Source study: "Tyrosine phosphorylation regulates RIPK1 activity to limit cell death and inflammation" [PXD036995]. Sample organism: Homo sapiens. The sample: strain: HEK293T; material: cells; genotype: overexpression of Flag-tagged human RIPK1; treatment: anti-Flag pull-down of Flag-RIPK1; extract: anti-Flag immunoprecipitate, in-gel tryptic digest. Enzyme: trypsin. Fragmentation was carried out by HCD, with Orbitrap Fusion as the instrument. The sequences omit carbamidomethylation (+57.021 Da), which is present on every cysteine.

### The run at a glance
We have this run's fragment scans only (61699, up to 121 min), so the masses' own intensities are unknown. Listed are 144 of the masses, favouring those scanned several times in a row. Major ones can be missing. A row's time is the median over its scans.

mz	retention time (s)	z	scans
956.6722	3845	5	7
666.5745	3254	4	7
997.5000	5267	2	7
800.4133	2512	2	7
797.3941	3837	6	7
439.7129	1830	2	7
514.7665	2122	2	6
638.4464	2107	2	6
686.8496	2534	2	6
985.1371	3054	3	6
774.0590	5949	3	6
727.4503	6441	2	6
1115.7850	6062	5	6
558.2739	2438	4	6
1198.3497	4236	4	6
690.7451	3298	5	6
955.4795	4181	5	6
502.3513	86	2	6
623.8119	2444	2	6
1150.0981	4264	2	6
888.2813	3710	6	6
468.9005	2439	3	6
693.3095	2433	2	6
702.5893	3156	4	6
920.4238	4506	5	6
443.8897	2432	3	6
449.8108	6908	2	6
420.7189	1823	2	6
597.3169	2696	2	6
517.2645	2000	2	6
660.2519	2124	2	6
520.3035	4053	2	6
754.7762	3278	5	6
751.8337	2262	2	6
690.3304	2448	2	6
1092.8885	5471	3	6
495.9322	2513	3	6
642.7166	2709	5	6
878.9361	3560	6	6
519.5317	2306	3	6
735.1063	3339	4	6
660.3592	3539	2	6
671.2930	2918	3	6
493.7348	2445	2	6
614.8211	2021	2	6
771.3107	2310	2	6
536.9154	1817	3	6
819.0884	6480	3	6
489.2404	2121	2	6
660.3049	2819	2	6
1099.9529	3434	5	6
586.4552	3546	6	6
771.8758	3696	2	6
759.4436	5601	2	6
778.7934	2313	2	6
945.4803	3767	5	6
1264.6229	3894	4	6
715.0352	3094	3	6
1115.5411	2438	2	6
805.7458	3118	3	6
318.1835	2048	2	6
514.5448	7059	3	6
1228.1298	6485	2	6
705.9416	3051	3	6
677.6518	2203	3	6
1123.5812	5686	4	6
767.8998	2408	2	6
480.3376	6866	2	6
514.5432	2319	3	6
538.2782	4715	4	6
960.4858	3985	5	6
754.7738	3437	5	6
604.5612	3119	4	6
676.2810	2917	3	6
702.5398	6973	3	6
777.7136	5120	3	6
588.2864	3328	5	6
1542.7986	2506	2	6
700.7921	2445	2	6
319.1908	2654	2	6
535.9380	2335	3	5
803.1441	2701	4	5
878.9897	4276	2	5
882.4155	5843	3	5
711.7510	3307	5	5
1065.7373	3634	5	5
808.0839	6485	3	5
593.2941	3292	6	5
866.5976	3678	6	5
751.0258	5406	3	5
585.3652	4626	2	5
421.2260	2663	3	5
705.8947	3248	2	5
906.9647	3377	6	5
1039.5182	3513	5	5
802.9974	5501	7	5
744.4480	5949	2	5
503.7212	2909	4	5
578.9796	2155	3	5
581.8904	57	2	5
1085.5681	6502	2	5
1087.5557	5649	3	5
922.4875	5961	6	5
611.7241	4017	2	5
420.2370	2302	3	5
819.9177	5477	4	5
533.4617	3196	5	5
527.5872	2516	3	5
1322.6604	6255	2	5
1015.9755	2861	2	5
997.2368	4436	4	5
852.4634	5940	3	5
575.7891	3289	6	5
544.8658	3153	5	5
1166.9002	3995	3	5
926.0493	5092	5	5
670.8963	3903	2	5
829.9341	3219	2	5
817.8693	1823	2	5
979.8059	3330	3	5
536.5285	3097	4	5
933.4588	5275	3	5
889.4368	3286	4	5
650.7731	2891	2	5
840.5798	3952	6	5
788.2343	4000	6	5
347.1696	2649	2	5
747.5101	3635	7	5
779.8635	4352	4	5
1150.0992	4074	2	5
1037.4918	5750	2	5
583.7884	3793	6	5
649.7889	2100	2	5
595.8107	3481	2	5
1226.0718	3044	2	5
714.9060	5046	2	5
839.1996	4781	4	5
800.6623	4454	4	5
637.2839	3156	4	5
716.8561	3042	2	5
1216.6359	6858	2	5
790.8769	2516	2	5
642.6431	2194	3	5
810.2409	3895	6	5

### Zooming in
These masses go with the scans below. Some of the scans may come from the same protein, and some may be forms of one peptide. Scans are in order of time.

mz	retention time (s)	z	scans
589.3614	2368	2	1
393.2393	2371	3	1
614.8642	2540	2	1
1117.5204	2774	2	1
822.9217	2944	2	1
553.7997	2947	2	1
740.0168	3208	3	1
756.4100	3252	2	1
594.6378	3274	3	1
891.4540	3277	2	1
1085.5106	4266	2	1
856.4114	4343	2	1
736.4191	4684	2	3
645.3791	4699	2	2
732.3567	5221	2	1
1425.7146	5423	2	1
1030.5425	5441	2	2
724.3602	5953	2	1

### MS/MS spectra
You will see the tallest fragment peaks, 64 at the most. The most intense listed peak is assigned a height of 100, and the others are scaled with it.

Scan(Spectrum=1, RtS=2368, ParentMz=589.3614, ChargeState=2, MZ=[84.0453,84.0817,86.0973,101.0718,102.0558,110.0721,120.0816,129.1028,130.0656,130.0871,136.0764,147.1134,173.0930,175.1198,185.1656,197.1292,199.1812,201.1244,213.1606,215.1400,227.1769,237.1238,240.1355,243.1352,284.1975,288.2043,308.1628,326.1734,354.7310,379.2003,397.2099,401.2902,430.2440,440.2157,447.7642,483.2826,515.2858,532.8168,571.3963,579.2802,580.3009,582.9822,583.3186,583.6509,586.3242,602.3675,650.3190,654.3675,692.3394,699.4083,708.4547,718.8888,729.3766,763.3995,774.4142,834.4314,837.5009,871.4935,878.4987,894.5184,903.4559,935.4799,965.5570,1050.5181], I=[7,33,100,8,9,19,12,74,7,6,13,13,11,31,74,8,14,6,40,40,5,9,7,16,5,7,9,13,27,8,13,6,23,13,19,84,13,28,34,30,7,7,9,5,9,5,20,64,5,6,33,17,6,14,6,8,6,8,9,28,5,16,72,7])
Leading candidate: LVAGEHGLIIR, probability 99%
From: Nardilysin (NRDC, O43847)
Matched peaks: 86.10 is Imm-L/I, 483.28 is y9(2+), 185.17 is a2, 965.56 is y9, 213.16 is b2, 571.40 is y5, 708.45 is y6, 175.12 is y1, 894.52 is y8, 532.82 is y10(2+), 354.73 is y6(2+), 110.07 is Imm-H, 447.76 is y8(2+), 199.18 is internal LI-28, 102.06 is Imm-E, 84.05 is Imm-E-18, 288.20 is y2, 837.50 is y7, 401.29 is y3, 284.20 is b3, 227.18 is internal LI

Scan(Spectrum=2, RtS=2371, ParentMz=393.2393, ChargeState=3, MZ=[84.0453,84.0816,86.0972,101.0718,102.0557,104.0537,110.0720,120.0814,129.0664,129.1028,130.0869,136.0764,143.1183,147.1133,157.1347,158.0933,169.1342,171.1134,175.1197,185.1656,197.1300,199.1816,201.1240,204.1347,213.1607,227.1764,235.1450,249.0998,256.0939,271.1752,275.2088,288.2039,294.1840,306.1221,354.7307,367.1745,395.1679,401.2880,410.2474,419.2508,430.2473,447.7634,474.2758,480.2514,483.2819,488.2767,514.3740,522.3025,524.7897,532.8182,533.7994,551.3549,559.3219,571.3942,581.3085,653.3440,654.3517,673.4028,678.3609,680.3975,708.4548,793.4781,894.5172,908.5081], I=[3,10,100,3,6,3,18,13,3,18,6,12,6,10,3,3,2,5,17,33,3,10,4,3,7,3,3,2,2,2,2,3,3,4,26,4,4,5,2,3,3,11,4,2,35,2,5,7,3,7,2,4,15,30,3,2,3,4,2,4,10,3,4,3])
The same neutral mass as scan 1, in a different charge state and at about the same time. Shared peaks include that scan's y3, y5, y6, y6(2+), y8, y8(2+), y9(2+) and y10(2+).
Leading candidate: LVAGEHGLIIR, probability 90%
From: Nardilysin (NRDC, O43847)
Matched peaks: 86.10 is Imm-L/I, 483.28 is y9(2+), 185.17 is a2, 571.39 is y5, 354.73 is y6(2+), 110.07 is Imm-H, 175.12 is y1, 447.76 is y8(2+), 708.45 is y6, 199.18 is internal LI-28, 532.82 is y10(2+), 213.16 is b2, 143.12 is internal VA-28, 102.06 is Imm-E, 401.29 is y3, 171.11 is internal VA, 514.37 is y4, 395.17 is internal AGEH, 474.28 is y9-18(2+), 894.52 is y8, 288.20 is y2, 101.07 is internal AG-28, 84.05 is Imm-E-18, 227.18 is internal LI, 419.25 is y7(2+), 158.09 is y1-17, 129.07 is internal AG, 271.18 is y2-17, 410.25 is y7-18(2+)

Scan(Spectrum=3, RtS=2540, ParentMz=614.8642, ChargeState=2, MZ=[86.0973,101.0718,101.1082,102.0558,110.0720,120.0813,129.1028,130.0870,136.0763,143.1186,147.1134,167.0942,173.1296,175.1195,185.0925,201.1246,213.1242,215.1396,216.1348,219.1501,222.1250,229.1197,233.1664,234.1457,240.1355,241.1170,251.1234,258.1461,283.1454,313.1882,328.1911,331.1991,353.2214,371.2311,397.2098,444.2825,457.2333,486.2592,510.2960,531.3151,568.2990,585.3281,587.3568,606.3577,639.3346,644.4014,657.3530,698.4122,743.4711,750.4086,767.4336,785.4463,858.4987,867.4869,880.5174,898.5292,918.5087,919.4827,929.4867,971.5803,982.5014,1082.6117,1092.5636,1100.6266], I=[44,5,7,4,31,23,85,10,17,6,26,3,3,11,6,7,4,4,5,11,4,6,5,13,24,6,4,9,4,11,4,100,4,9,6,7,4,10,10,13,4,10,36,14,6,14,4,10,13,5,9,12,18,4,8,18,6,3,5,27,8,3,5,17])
Leading candidate: KEIDVISIPSK, probability 99%
From: Kinesin-like protein KIF2C (KIF2C, Q99661)
Matched peaks: 331.20 is y3, 129.10 is y1-18, 86.10 is Imm-L/I, 971.58 is y9, 147.11 is y1, 240.14 is b2-18, 858.50 is y8, 898.53 is b8, 1100.63 is y10, 644.40 is y6, 531.32 is y5, 234.15 is y2, 743.47 is y7, 785.45 is b7, 313.19 is y3-18, 698.41 is b6, 486.26 is b4, 585.33 is b5, 130.09 is y1-17, 258.15 is b2, 371.23 is b3, 767.43 is b7-18, 880.52 is b8-18, 201.12 is internal IS, 101.11 is a1, 444.28 is y4, 229.12 is internal ID, 185.09 is internal PS, 241.12 is b2-17, 216.13 is y2-18, 457.23 is internal EIDV, 102.06 is Imm-E, 328.19 is internal IDV, 568.30 is b5-17, 353.22 is b3-18, 173.13 is internal IS-28, 1082.61 is b10

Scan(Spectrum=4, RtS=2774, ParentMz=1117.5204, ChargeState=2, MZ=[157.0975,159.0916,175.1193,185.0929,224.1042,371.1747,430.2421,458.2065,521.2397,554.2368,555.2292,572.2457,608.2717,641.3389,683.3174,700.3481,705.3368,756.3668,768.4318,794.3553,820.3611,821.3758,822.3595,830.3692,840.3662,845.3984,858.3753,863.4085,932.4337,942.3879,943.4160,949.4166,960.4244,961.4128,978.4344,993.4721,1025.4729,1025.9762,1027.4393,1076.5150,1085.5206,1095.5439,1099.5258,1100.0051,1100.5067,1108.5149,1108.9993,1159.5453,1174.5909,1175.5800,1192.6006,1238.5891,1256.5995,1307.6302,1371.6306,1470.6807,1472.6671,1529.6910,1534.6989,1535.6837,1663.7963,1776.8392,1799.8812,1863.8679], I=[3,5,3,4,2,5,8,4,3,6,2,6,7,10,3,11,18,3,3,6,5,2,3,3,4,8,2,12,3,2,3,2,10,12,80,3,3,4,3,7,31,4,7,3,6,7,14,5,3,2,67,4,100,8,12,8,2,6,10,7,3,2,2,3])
Leading candidate: SPWSNKYDPPLEDGAM(ox)PSAR, probability 99%
From: F-actin-capping protein subunit beta (CAPZB, P47756)
Matched peaks: 1256.60 is y12, 978.43 is b8, 1192.60 is y12-64, 1085.52 is prec-64(2+), 705.34 is y7, 1109.00 is prec-17(2+), 961.41 is b8-17, 863.41 is b7, 1371.63 is y13, 700.35 is b6, 960.42 is b8-18, 1534.70 is y14, 641.34 is y7-64, 1307.63 is y13-64, 845.40 is b7-18, 430.24 is y4, 1108.51 is prec-18(2+), 1529.69 is b13, 554.24 is b5-18, 572.25 is b5, 371.17 is b3, 820.36 is y8, 159.09 is Imm-W, 1159.55 is y11, 1238.59 is y12-18, 458.21 is b4, 1025.98 is y18(2+) iso1, 1095.54 is y11-64, 185.09 is b2, 932.43 is y17(2+), 175.12 is y1, 683.32 is b6-17, 1025.47 is y18(2+), 1863.87 is y17, 993.47 is y18-64(2+), 756.37 is y8-64, 157.10 is a2, 521.24 is internal NKYD, 1776.84 is y16, 555.23 is b5-17, 949.42 is y9

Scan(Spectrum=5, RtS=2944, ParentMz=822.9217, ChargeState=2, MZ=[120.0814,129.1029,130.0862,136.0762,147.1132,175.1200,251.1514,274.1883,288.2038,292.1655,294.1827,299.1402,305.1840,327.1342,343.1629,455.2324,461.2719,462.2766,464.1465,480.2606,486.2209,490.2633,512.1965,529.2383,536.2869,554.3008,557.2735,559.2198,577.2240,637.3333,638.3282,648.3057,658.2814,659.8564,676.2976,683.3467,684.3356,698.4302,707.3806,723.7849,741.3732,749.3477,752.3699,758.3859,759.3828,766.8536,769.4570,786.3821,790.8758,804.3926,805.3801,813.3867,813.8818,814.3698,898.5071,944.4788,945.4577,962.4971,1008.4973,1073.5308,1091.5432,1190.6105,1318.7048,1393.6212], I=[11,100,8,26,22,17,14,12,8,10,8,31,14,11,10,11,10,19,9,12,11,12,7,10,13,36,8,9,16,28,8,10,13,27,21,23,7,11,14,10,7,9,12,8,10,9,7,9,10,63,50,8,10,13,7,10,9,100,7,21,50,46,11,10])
Leading candidate: YYKVEPLDFGGTQK, probability 99%
From: Beta-hexosaminidase subunit beta (HEXB, P07686)
Matched peaks: 129.10 is y1-18, 962.50 is y9, 1091.54 is y10, 1190.61 is y11, 554.30 is b4, 299.14 is a2, 637.33 is y6, 659.86 is y12(2+), 136.08 is Imm-Y, 683.35 is b5, 147.11 is y1, 1073.53 is y10-18, 536.29 is b4-18, 490.26 is y5, 120.08 is Imm-F, 455.23 is b3, 1318.70 is y12, 327.13 is b2, 292.17 is internal YK, 944.48 is y9-18, 130.09 is y1-17, 1008.50 is b8

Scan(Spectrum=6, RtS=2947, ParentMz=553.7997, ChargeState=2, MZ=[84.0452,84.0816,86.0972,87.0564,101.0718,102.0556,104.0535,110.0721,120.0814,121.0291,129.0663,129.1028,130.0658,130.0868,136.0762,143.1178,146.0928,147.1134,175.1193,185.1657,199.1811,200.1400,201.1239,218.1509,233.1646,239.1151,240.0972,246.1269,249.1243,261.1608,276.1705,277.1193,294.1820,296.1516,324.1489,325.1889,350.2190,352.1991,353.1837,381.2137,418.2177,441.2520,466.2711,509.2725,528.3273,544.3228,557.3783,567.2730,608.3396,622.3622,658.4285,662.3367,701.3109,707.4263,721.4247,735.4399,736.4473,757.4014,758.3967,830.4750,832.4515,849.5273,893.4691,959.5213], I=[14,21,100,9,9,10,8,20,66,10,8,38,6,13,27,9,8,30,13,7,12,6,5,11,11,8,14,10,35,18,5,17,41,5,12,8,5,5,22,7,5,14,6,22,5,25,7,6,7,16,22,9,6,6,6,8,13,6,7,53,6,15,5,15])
Leading candidate: FEGDTGLIVR, probability 99%
From: Transcription elongation factor SPT5 (SUPT5H, O00267)
Matched peaks: 86.10 is Imm-L/I, 120.08 is Imm-F, 830.48 is y8, 249.12 is a2, 658.43 is y6, 277.12 is b2, 959.52 is y9, 84.05 is Imm-E-18, 175.12 is y1, 102.06 is Imm-E, 557.38 is y5

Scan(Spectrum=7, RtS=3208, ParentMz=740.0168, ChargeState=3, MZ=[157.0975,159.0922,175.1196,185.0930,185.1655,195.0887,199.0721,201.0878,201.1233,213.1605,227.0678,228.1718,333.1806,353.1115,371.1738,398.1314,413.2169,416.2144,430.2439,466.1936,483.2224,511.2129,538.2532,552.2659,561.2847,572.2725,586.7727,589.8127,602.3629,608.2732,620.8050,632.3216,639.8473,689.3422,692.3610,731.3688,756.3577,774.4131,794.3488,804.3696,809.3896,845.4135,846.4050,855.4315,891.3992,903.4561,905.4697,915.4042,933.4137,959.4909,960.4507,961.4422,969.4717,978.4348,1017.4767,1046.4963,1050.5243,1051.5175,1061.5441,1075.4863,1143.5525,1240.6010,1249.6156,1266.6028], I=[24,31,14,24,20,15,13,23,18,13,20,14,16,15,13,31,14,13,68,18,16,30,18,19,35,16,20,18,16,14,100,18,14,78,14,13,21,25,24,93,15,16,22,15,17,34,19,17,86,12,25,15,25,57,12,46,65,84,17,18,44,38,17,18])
Relative to scan 4, this peptide measures about 16.00 Da lighter. Recurring here: that scan's b2, b3, b8, y1 and y4. Moved by the same mass: that scan's y7 to 689.34, y8 to 804.37, y9 to 933.41, y11 to 1143.55, y12 to 1240.60.
Leading candidate: SPWSNKYDPPLEDGAMPSAR, probability 99%
From: F-actin-capping protein subunit beta (CAPZB, P47756)
Matched peaks: 620.81 is y12(2+), 804.37 is y8, 933.41 is y9, 689.34 is y7, 430.24 is y4, 978.43 is b8, 1046.50 is y10, 1143.55 is y11, 1240.60 is y12, 561.28 is y5, 159.09 is Imm-W, 185.09 is b2, 157.10 is a2, 586.77 is b10(2+), 552.27 is internal PPLED, 538.25 is b9(2+), 1075.49 is b9, 632.32 is y6, 915.40 is y9-18, 175.12 is y1, 413.22 is y4-17, 371.17 is b3, 1017.48 is y18(2+)
Apparently also in the isolation window: AEVKFEGDTLVNR/2 at m/z 739.39, with 201.09 is b2, 602.36 is y5, 774.41 is y7, 903.46 is y8, 1050.52 is y9

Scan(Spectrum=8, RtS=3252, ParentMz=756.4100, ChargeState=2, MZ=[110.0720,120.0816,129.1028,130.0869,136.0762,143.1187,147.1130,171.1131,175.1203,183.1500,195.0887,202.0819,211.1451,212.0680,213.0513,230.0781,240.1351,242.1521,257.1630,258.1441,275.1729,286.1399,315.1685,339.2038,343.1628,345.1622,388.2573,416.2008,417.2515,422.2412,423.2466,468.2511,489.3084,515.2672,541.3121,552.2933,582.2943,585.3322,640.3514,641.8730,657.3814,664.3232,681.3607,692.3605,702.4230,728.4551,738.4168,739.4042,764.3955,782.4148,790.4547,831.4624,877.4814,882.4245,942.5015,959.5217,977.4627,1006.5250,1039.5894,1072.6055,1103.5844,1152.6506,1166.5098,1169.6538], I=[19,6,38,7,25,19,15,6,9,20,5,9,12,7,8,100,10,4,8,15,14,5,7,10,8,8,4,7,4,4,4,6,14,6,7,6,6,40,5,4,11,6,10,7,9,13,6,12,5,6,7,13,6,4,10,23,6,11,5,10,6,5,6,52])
Leading candidate: DNLPLQENVTIQK, probability 99%
From: Kinesin-like protein KIF2C (KIF2C, Q99661)
Matched peaks: 230.08 is b2, 1169.65 is y10, 585.33 is y10(2+), 129.10 is y1-18, 959.52 is y8, 183.15 is internal LP-28, 147.11 is y1, 258.14 is y2-17, 489.31 is y4, 275.17 is y2, 831.46 is y7, 211.15 is internal LP, 339.20 is internal PLQ, 1072.61 is y9, 942.50 is y8-17, 681.36 is b6, 202.08 is a2, 702.42 is y6, 213.05 is b2-17, 343.16 is b3, 257.16 is y2-18, 315.17 is a3, 130.09 is y1-17, 212.07 is b2-18, 582.29 is internal PLQEN, 468.25 is internal PLQE, 641.87 is y11(2+), 242.15 is internal LQ, 388.26 is y3

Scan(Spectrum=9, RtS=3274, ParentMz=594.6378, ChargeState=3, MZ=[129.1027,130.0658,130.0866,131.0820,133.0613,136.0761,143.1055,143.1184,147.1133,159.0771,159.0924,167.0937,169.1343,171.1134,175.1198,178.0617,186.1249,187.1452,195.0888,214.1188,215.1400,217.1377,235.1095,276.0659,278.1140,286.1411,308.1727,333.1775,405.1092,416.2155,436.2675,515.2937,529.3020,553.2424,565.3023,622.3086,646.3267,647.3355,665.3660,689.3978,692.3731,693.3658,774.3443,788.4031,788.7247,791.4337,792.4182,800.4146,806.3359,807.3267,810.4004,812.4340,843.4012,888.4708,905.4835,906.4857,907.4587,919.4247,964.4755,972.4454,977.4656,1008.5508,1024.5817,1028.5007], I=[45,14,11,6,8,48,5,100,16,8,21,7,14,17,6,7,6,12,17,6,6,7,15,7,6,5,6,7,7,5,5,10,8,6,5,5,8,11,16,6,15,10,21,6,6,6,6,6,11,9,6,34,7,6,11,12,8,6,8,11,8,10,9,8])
Leading candidate: DCEIKQPVFGANYIK, probability 90%
From: WW domain-binding protein 2 (WBP2, Q969T9)
Matched peaks: 136.08 is Imm-Y, 129.10 is y1-18, 812.43 is y7, 774.34 is b6, 147.11 is y1, 665.37 is y6, 130.09 is y1-17, 1008.55 is y9, 405.11 is b3, 276.07 is b2, 689.40 is y12(2+)

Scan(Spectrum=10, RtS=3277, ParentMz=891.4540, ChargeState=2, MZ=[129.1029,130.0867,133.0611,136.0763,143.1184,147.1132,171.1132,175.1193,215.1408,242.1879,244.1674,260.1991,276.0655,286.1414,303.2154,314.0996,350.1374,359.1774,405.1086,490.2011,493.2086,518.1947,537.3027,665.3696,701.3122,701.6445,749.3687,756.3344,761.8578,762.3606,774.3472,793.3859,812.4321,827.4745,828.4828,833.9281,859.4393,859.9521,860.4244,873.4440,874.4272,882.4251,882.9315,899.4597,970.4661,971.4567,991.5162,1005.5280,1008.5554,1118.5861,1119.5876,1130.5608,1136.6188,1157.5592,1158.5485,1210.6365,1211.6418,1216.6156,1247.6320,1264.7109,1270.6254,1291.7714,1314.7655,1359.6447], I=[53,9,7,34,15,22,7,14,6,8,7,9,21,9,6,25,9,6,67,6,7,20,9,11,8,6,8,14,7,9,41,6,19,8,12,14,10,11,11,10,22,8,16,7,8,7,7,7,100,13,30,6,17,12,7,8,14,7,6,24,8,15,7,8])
The same neutral mass as scan 9, at another charge and at about the same time. Shared peaks include scan 9's b2, b3, b6, y1, y6, y7 and y9.
Leading candidate: DCEIKQPVFGANYIK, probability 99%
From: WW domain-binding protein 2 (WBP2, Q969T9)
Matched peaks: 1008.56 is y9, 405.11 is b3, 129.10 is y1-18, 774.35 is b6, 136.08 is Imm-Y, 1119.59 is y10-17, 1264.71 is y11, 147.11 is y1, 276.07 is b2, 518.19 is b4, 812.43 is y7, 1136.62 is y10, 882.93 is prec-17(2+), 833.93 is y14(2+), 756.33 is b6-18, 665.37 is y6, 130.09 is y1-17, 762.36 is b13(2+) iso1, 260.20 is y2, 537.30 is y4, 242.19 is y2-18, 970.47 is b8, 1359.64 is b12, 991.52 is y9-17, 761.86 is b13(2+), 490.20 is a4

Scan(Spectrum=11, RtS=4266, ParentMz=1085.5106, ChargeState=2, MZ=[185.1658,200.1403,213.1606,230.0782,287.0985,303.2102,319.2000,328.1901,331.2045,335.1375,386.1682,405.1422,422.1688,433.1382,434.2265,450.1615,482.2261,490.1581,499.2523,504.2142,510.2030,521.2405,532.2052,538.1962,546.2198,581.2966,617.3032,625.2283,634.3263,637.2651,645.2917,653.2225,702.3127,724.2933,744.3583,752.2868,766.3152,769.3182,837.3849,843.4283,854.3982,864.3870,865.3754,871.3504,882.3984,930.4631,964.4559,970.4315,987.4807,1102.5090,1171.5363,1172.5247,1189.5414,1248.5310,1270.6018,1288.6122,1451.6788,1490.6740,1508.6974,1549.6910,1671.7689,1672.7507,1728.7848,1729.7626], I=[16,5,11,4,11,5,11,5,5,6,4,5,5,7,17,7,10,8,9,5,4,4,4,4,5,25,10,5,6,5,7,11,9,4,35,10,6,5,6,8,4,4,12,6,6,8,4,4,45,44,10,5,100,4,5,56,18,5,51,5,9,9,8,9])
Leading candidate: no peptide assigned

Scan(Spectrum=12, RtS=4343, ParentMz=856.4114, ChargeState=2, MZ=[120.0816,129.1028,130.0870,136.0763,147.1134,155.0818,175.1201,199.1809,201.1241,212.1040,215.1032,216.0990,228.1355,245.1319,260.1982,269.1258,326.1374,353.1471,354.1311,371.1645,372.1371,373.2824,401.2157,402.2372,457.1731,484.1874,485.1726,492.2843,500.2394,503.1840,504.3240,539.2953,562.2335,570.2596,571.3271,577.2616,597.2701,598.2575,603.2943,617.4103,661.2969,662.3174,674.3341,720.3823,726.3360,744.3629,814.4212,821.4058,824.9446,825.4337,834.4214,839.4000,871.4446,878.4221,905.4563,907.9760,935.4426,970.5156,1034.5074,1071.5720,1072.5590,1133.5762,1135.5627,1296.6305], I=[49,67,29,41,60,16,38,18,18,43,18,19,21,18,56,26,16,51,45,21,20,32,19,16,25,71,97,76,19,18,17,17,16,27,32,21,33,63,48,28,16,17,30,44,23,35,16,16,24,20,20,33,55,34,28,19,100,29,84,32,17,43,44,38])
Leading candidate: NPGFYVEANPMPTFK, probability 90%
From: 1-phosphatidylinositol 4,5-bisphosphate phosphodiesterase gamma-1 (PLCG1, P19174)
Matched peaks: 1034.51 is y9, 492.28 is y4, 129.10 is y1-18, 147.11 is y1, 120.08 is Imm-F, 720.38 is y6, 1133.58 is y10, 212.10 is b2, 136.08 is Imm-Y, 1296.63 is y11, 130.09 is y1-17, 905.46 is y8, 269.13 is b3, 834.42 is y7, 562.23 is b5-17, 661.30 is b6-17

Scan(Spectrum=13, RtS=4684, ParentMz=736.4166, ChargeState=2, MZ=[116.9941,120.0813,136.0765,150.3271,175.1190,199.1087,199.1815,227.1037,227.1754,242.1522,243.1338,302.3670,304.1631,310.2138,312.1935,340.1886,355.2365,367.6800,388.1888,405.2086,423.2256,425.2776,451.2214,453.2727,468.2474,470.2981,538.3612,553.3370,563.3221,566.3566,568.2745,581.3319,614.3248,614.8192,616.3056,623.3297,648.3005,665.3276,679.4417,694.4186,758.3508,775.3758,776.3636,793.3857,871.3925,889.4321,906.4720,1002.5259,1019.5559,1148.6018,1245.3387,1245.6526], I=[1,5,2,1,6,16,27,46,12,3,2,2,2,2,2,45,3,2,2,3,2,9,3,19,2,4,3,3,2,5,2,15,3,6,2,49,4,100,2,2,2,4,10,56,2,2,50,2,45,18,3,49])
Leading candidate: LLPELLQPYTER, probability 99%
From: Bifunctional coenzyme A synthase (COASY, Q13057)
Matched peaks: 665.33 is y5, 793.39 is y6, 906.47 is y7, 1245.65 is y10, 623.33 is y10(2+), 227.10 is internal PE, 1019.56 is y8, 340.19 is internal LPE, 199.18 is a2, 453.27 is b4, 1148.60 is y9, 199.11 is internal PE-28, 581.33 is internal PELLQ, 227.18 is b2, 776.36 is y6-17, 425.28 is a4, 614.82 is y10-17(2+), 175.12 is y1, 566.36 is b5, 648.30 is y5-17, 775.38 is y6-18, 538.36 is a5, 405.21 is y3, 614.32 is y10-18(2+), 242.15 is internal LQ, 355.24 is internal LLQ, 136.08 is Imm-Y, 679.44 is b6, 243.13 is internal EL, 304.16 is y2, 568.27 is y4, 1002.53 is y8-17

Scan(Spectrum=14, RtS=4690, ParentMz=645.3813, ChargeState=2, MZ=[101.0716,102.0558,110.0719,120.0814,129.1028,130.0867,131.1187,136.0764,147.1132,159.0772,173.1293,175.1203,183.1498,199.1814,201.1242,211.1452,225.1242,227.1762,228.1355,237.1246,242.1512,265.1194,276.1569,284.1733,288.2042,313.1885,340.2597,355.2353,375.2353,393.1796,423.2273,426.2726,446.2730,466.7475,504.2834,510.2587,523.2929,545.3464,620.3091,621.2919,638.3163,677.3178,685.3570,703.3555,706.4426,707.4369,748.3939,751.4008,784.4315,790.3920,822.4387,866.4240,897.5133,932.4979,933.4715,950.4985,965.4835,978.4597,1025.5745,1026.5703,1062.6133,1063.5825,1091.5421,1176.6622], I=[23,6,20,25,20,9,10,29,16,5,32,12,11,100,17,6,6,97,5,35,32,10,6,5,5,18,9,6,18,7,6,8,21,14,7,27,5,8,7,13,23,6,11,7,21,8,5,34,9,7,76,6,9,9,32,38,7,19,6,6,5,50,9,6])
Leading candidate: LLLQAIQSFEK, probability 99%
From: Inhibitor of nuclear factor kappa-B kinase subunit beta (IKBKB, O14920)
Matched peaks: 199.18 is a2, 227.18 is b2, 822.44 is y7, 1063.58 is y9, 950.50 is y8, 751.40 is y6, 242.15 is internal LQ, 933.47 is y8-17, 510.26 is y4, 120.08 is Imm-F, 638.32 is y5, 101.07 is Imm-Q, 129.10 is y1-18, 313.19 is internal LQA, 147.11 is y1, 466.75 is y8-18(2+), 621.29 is y5-17, 340.26 is b3, 130.09 is y1-17, 426.27 is internal LLQA, 620.31 is y5-18, 423.23 is y3, 276.16 is y2, 355.24 is internal LLQ, 1176.66 is y10, 102.06 is Imm-E, 523.29 is y9-18(2+)
Apparently also in the isolation window: TYQLVYFLDK/2 at m/z 645.35, with 265.12 is b2, 393.18 is b3, 685.36 is y5, 784.43 is y6, 897.51 is y7, 1025.57 is y8

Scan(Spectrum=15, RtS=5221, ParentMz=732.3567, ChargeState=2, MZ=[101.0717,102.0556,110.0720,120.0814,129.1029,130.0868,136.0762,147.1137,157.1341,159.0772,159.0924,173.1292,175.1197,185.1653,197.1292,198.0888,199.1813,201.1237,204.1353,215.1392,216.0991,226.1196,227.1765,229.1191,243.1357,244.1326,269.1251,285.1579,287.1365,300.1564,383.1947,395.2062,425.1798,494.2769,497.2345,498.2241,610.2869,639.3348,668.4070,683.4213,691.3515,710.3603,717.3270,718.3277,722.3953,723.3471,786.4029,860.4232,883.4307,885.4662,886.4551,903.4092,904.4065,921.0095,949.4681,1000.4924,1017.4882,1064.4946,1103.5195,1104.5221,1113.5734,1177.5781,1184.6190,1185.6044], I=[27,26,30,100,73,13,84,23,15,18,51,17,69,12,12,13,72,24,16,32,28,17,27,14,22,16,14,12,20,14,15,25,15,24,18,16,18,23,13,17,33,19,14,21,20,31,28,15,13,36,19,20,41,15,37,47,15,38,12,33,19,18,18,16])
Leading candidate: QSALDYFM(ox)FAVR, probability 99%
From: Opioid growth factor receptor (OGFR, Q9NZT2)
Matched peaks: 120.08 is Imm-F, 136.08 is Imm-Y, 175.12 is y1, 1000.49 is y8-64, 1064.49 is y8, 949.47 is y7, 885.47 is y7-64, 723.35 is prec-18(2+), 786.40 is y6, 216.10 is b2, 101.07 is a1, 639.33 is y5, 287.14 is b3, 1113.57 is y9-64, 497.23 is b5-18, 1177.58 is y9, 1184.62 is y10-64, 498.22 is b5-17, 383.19 is b4-17, 300.16 is internal ALD, 269.13 is b3-18, 198.09 is b2-18

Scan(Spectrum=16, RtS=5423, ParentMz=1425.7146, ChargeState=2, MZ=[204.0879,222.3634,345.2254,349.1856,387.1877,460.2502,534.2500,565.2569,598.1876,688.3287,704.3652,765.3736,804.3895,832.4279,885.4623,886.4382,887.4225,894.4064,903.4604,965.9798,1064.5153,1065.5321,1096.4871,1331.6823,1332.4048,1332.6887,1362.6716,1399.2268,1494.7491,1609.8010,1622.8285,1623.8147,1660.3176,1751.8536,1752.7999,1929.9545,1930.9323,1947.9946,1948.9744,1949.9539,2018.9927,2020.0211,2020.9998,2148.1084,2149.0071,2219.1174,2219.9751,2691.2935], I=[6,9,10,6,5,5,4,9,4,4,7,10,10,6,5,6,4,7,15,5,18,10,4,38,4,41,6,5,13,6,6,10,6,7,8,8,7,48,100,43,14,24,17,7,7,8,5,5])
Leading candidate: VSGELFAQAPVEQYPGIAVETVTDSSR, probability 90%
From: Adaptin ear-binding coat-associated protein 1 (NECAP1, Q8NC96)
Matched peaks: 1947.99 is y18, 1332.69 is y13 iso1, 1331.68 is y13, 1064.52 is y10, 903.46 is b9, 2018.99 is y19, 1494.75 is y14, 765.37 is y7, 1065.53 is y20-17(2+), 565.26 is y5, 1929.95 is y18-18, 894.41 is y8, 1930.93 is y18-17, 704.37 is b7, 1751.85 is y16, 349.19 is y3, 832.43 is b8, 886.44 is b9-17, 1622.83 is y15, 387.19 is internal SGEL, 965.98 is y18-17(2+), 885.46 is b9-18

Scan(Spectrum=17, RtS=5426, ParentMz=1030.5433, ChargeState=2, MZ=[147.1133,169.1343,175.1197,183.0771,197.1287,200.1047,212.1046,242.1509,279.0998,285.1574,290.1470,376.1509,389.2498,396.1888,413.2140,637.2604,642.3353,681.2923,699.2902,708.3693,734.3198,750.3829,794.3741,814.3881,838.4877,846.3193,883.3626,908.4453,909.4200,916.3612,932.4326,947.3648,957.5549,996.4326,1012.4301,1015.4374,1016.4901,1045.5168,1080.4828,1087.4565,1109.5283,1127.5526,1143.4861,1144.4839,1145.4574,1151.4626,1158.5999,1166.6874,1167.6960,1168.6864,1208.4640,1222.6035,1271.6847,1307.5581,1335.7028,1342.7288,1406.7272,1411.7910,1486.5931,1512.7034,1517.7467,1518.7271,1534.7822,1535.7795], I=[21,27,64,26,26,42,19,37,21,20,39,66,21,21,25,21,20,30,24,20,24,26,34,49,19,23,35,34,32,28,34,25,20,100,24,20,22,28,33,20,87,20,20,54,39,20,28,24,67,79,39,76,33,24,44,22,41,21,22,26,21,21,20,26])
Leading candidate: LQNGLQALLISDLSNM(ox)EGK, probability 99%
From: Nardilysin (NRDC, O43847)
Matched peaks: 996.43 is y9, 1109.53 is y10, 1222.60 is y11, 1406.73 is y13, 242.15 is b2, 932.43 is y9-64, 794.37 is y7, 1271.68 is y12-64, 681.29 is y6, 1158.60 is y11-64, 1045.52 is y10-64, 1535.78 is y14 iso1, 413.21 is b4, 1342.73 is y13-64, 1517.75 is y14-17, 147.11 is y1, 396.19 is b4-17, 708.37 is b7-17, 1534.78 is y14, 285.16 is internal NGL, 838.49 is b8

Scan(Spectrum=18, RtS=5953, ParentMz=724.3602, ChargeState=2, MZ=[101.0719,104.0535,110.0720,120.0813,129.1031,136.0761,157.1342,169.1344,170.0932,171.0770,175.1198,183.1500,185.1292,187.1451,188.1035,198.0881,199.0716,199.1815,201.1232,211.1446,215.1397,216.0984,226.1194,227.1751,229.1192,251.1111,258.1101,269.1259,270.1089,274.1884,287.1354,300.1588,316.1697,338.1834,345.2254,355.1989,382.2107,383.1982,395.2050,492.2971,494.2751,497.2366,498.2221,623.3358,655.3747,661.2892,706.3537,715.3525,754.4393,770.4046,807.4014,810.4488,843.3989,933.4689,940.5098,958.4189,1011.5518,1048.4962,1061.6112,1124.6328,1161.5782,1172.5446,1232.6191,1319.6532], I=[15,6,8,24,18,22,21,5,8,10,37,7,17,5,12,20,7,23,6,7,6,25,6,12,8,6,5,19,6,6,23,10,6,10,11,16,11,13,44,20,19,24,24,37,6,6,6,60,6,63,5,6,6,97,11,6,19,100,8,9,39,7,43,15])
Relative to scan 15, the neutral mass is about 15.99 Da lighter. Shared peaks include that scan's b2, b3 and y1. Shifted by that mass: that scan's y5 to 623.34, y6 to 770.40, y7 to 933.47, y8 to 1048.50, y9 to 1161.58.
Leading candidate: QSALDYFMFAVR, probability 99%
From: Opioid growth factor receptor (OGFR, Q9NZT2)
Matched peaks: 1048.50 is y8, 933.47 is y7, 770.40 is y6, 715.35 is prec-18(2+), 1232.62 is y10, 1161.58 is y9, 623.34 is y5, 175.12 is y1, 216.10 is b2, 497.24 is b5-18, 120.08 is Imm-F, 498.22 is b5-17, 287.14 is b3, 136.08 is Imm-Y, 157.13 is internal AL-28, 198.09 is b2-18, 492.30 is y4, 269.13 is b3-18, 185.13 is internal AL, 1319.65 is y11, 101.07 is a1, 383.20 is b4-17, 188.10 is a2, 345.23 is y3, 382.21 is b4-18, 300.16 is internal ALD, 229.12 is internal LD, 199.07 is b2-17, 661.29 is b6-17, 104.05 is Imm-M, 274.19 is y2, 270.11 is b3-17, 201.12 is internal LD-28

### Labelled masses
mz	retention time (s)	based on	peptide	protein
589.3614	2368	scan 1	LVAGEHGLIIR	NRDC
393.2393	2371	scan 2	LVAGEHGLIIR	NRDC
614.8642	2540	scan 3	KEIDVISIPSK	KIF2C
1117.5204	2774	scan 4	SPWSNKYDPPLEDGAM(ox)PSAR	CAPZB
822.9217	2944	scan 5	YYKVEPLDFGGTQK	HEXB
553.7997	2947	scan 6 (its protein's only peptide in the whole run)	FEGDTGLIVR	SUPT5H (rests on one peptide)
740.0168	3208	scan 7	SPWSNKYDPPLEDGAMPSAR	CAPZB
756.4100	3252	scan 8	DNLPLQENVTIQK	KIF2C
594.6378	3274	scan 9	DCEIKQPVFGANYIK	WBP2
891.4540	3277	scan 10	DCEIKQPVFGANYIK	WBP2
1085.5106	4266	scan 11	unknown	-
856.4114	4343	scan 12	NPGFYVEANPMPTFK	PLCG1
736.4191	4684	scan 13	LLPELLQPYTER	COASY
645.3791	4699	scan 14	LLLQAIQSFEK	IKBKB
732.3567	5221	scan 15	QSALDYFM(ox)FAVR	OGFR
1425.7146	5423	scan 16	VSGELFAQAPVEQYPGIAVETVTDSSR	NECAP1
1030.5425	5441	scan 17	LQNGLQALLISDLSNM(ox)EGK	NRDC
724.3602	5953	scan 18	QSALDYFMFAVR	OGFR

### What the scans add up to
- Scans 1, 2 and 17: 2 peptides of Nardilysin (NRDC, O43847). These scans cover residues 118-136 and 752-762 of its 1151 residues.
- Scans 3 and 8: 2 peptides of Kinesin-like protein KIF2C (KIF2C, Q99661). These scans cover residues 78-90 and 276-286 of its 725 residues.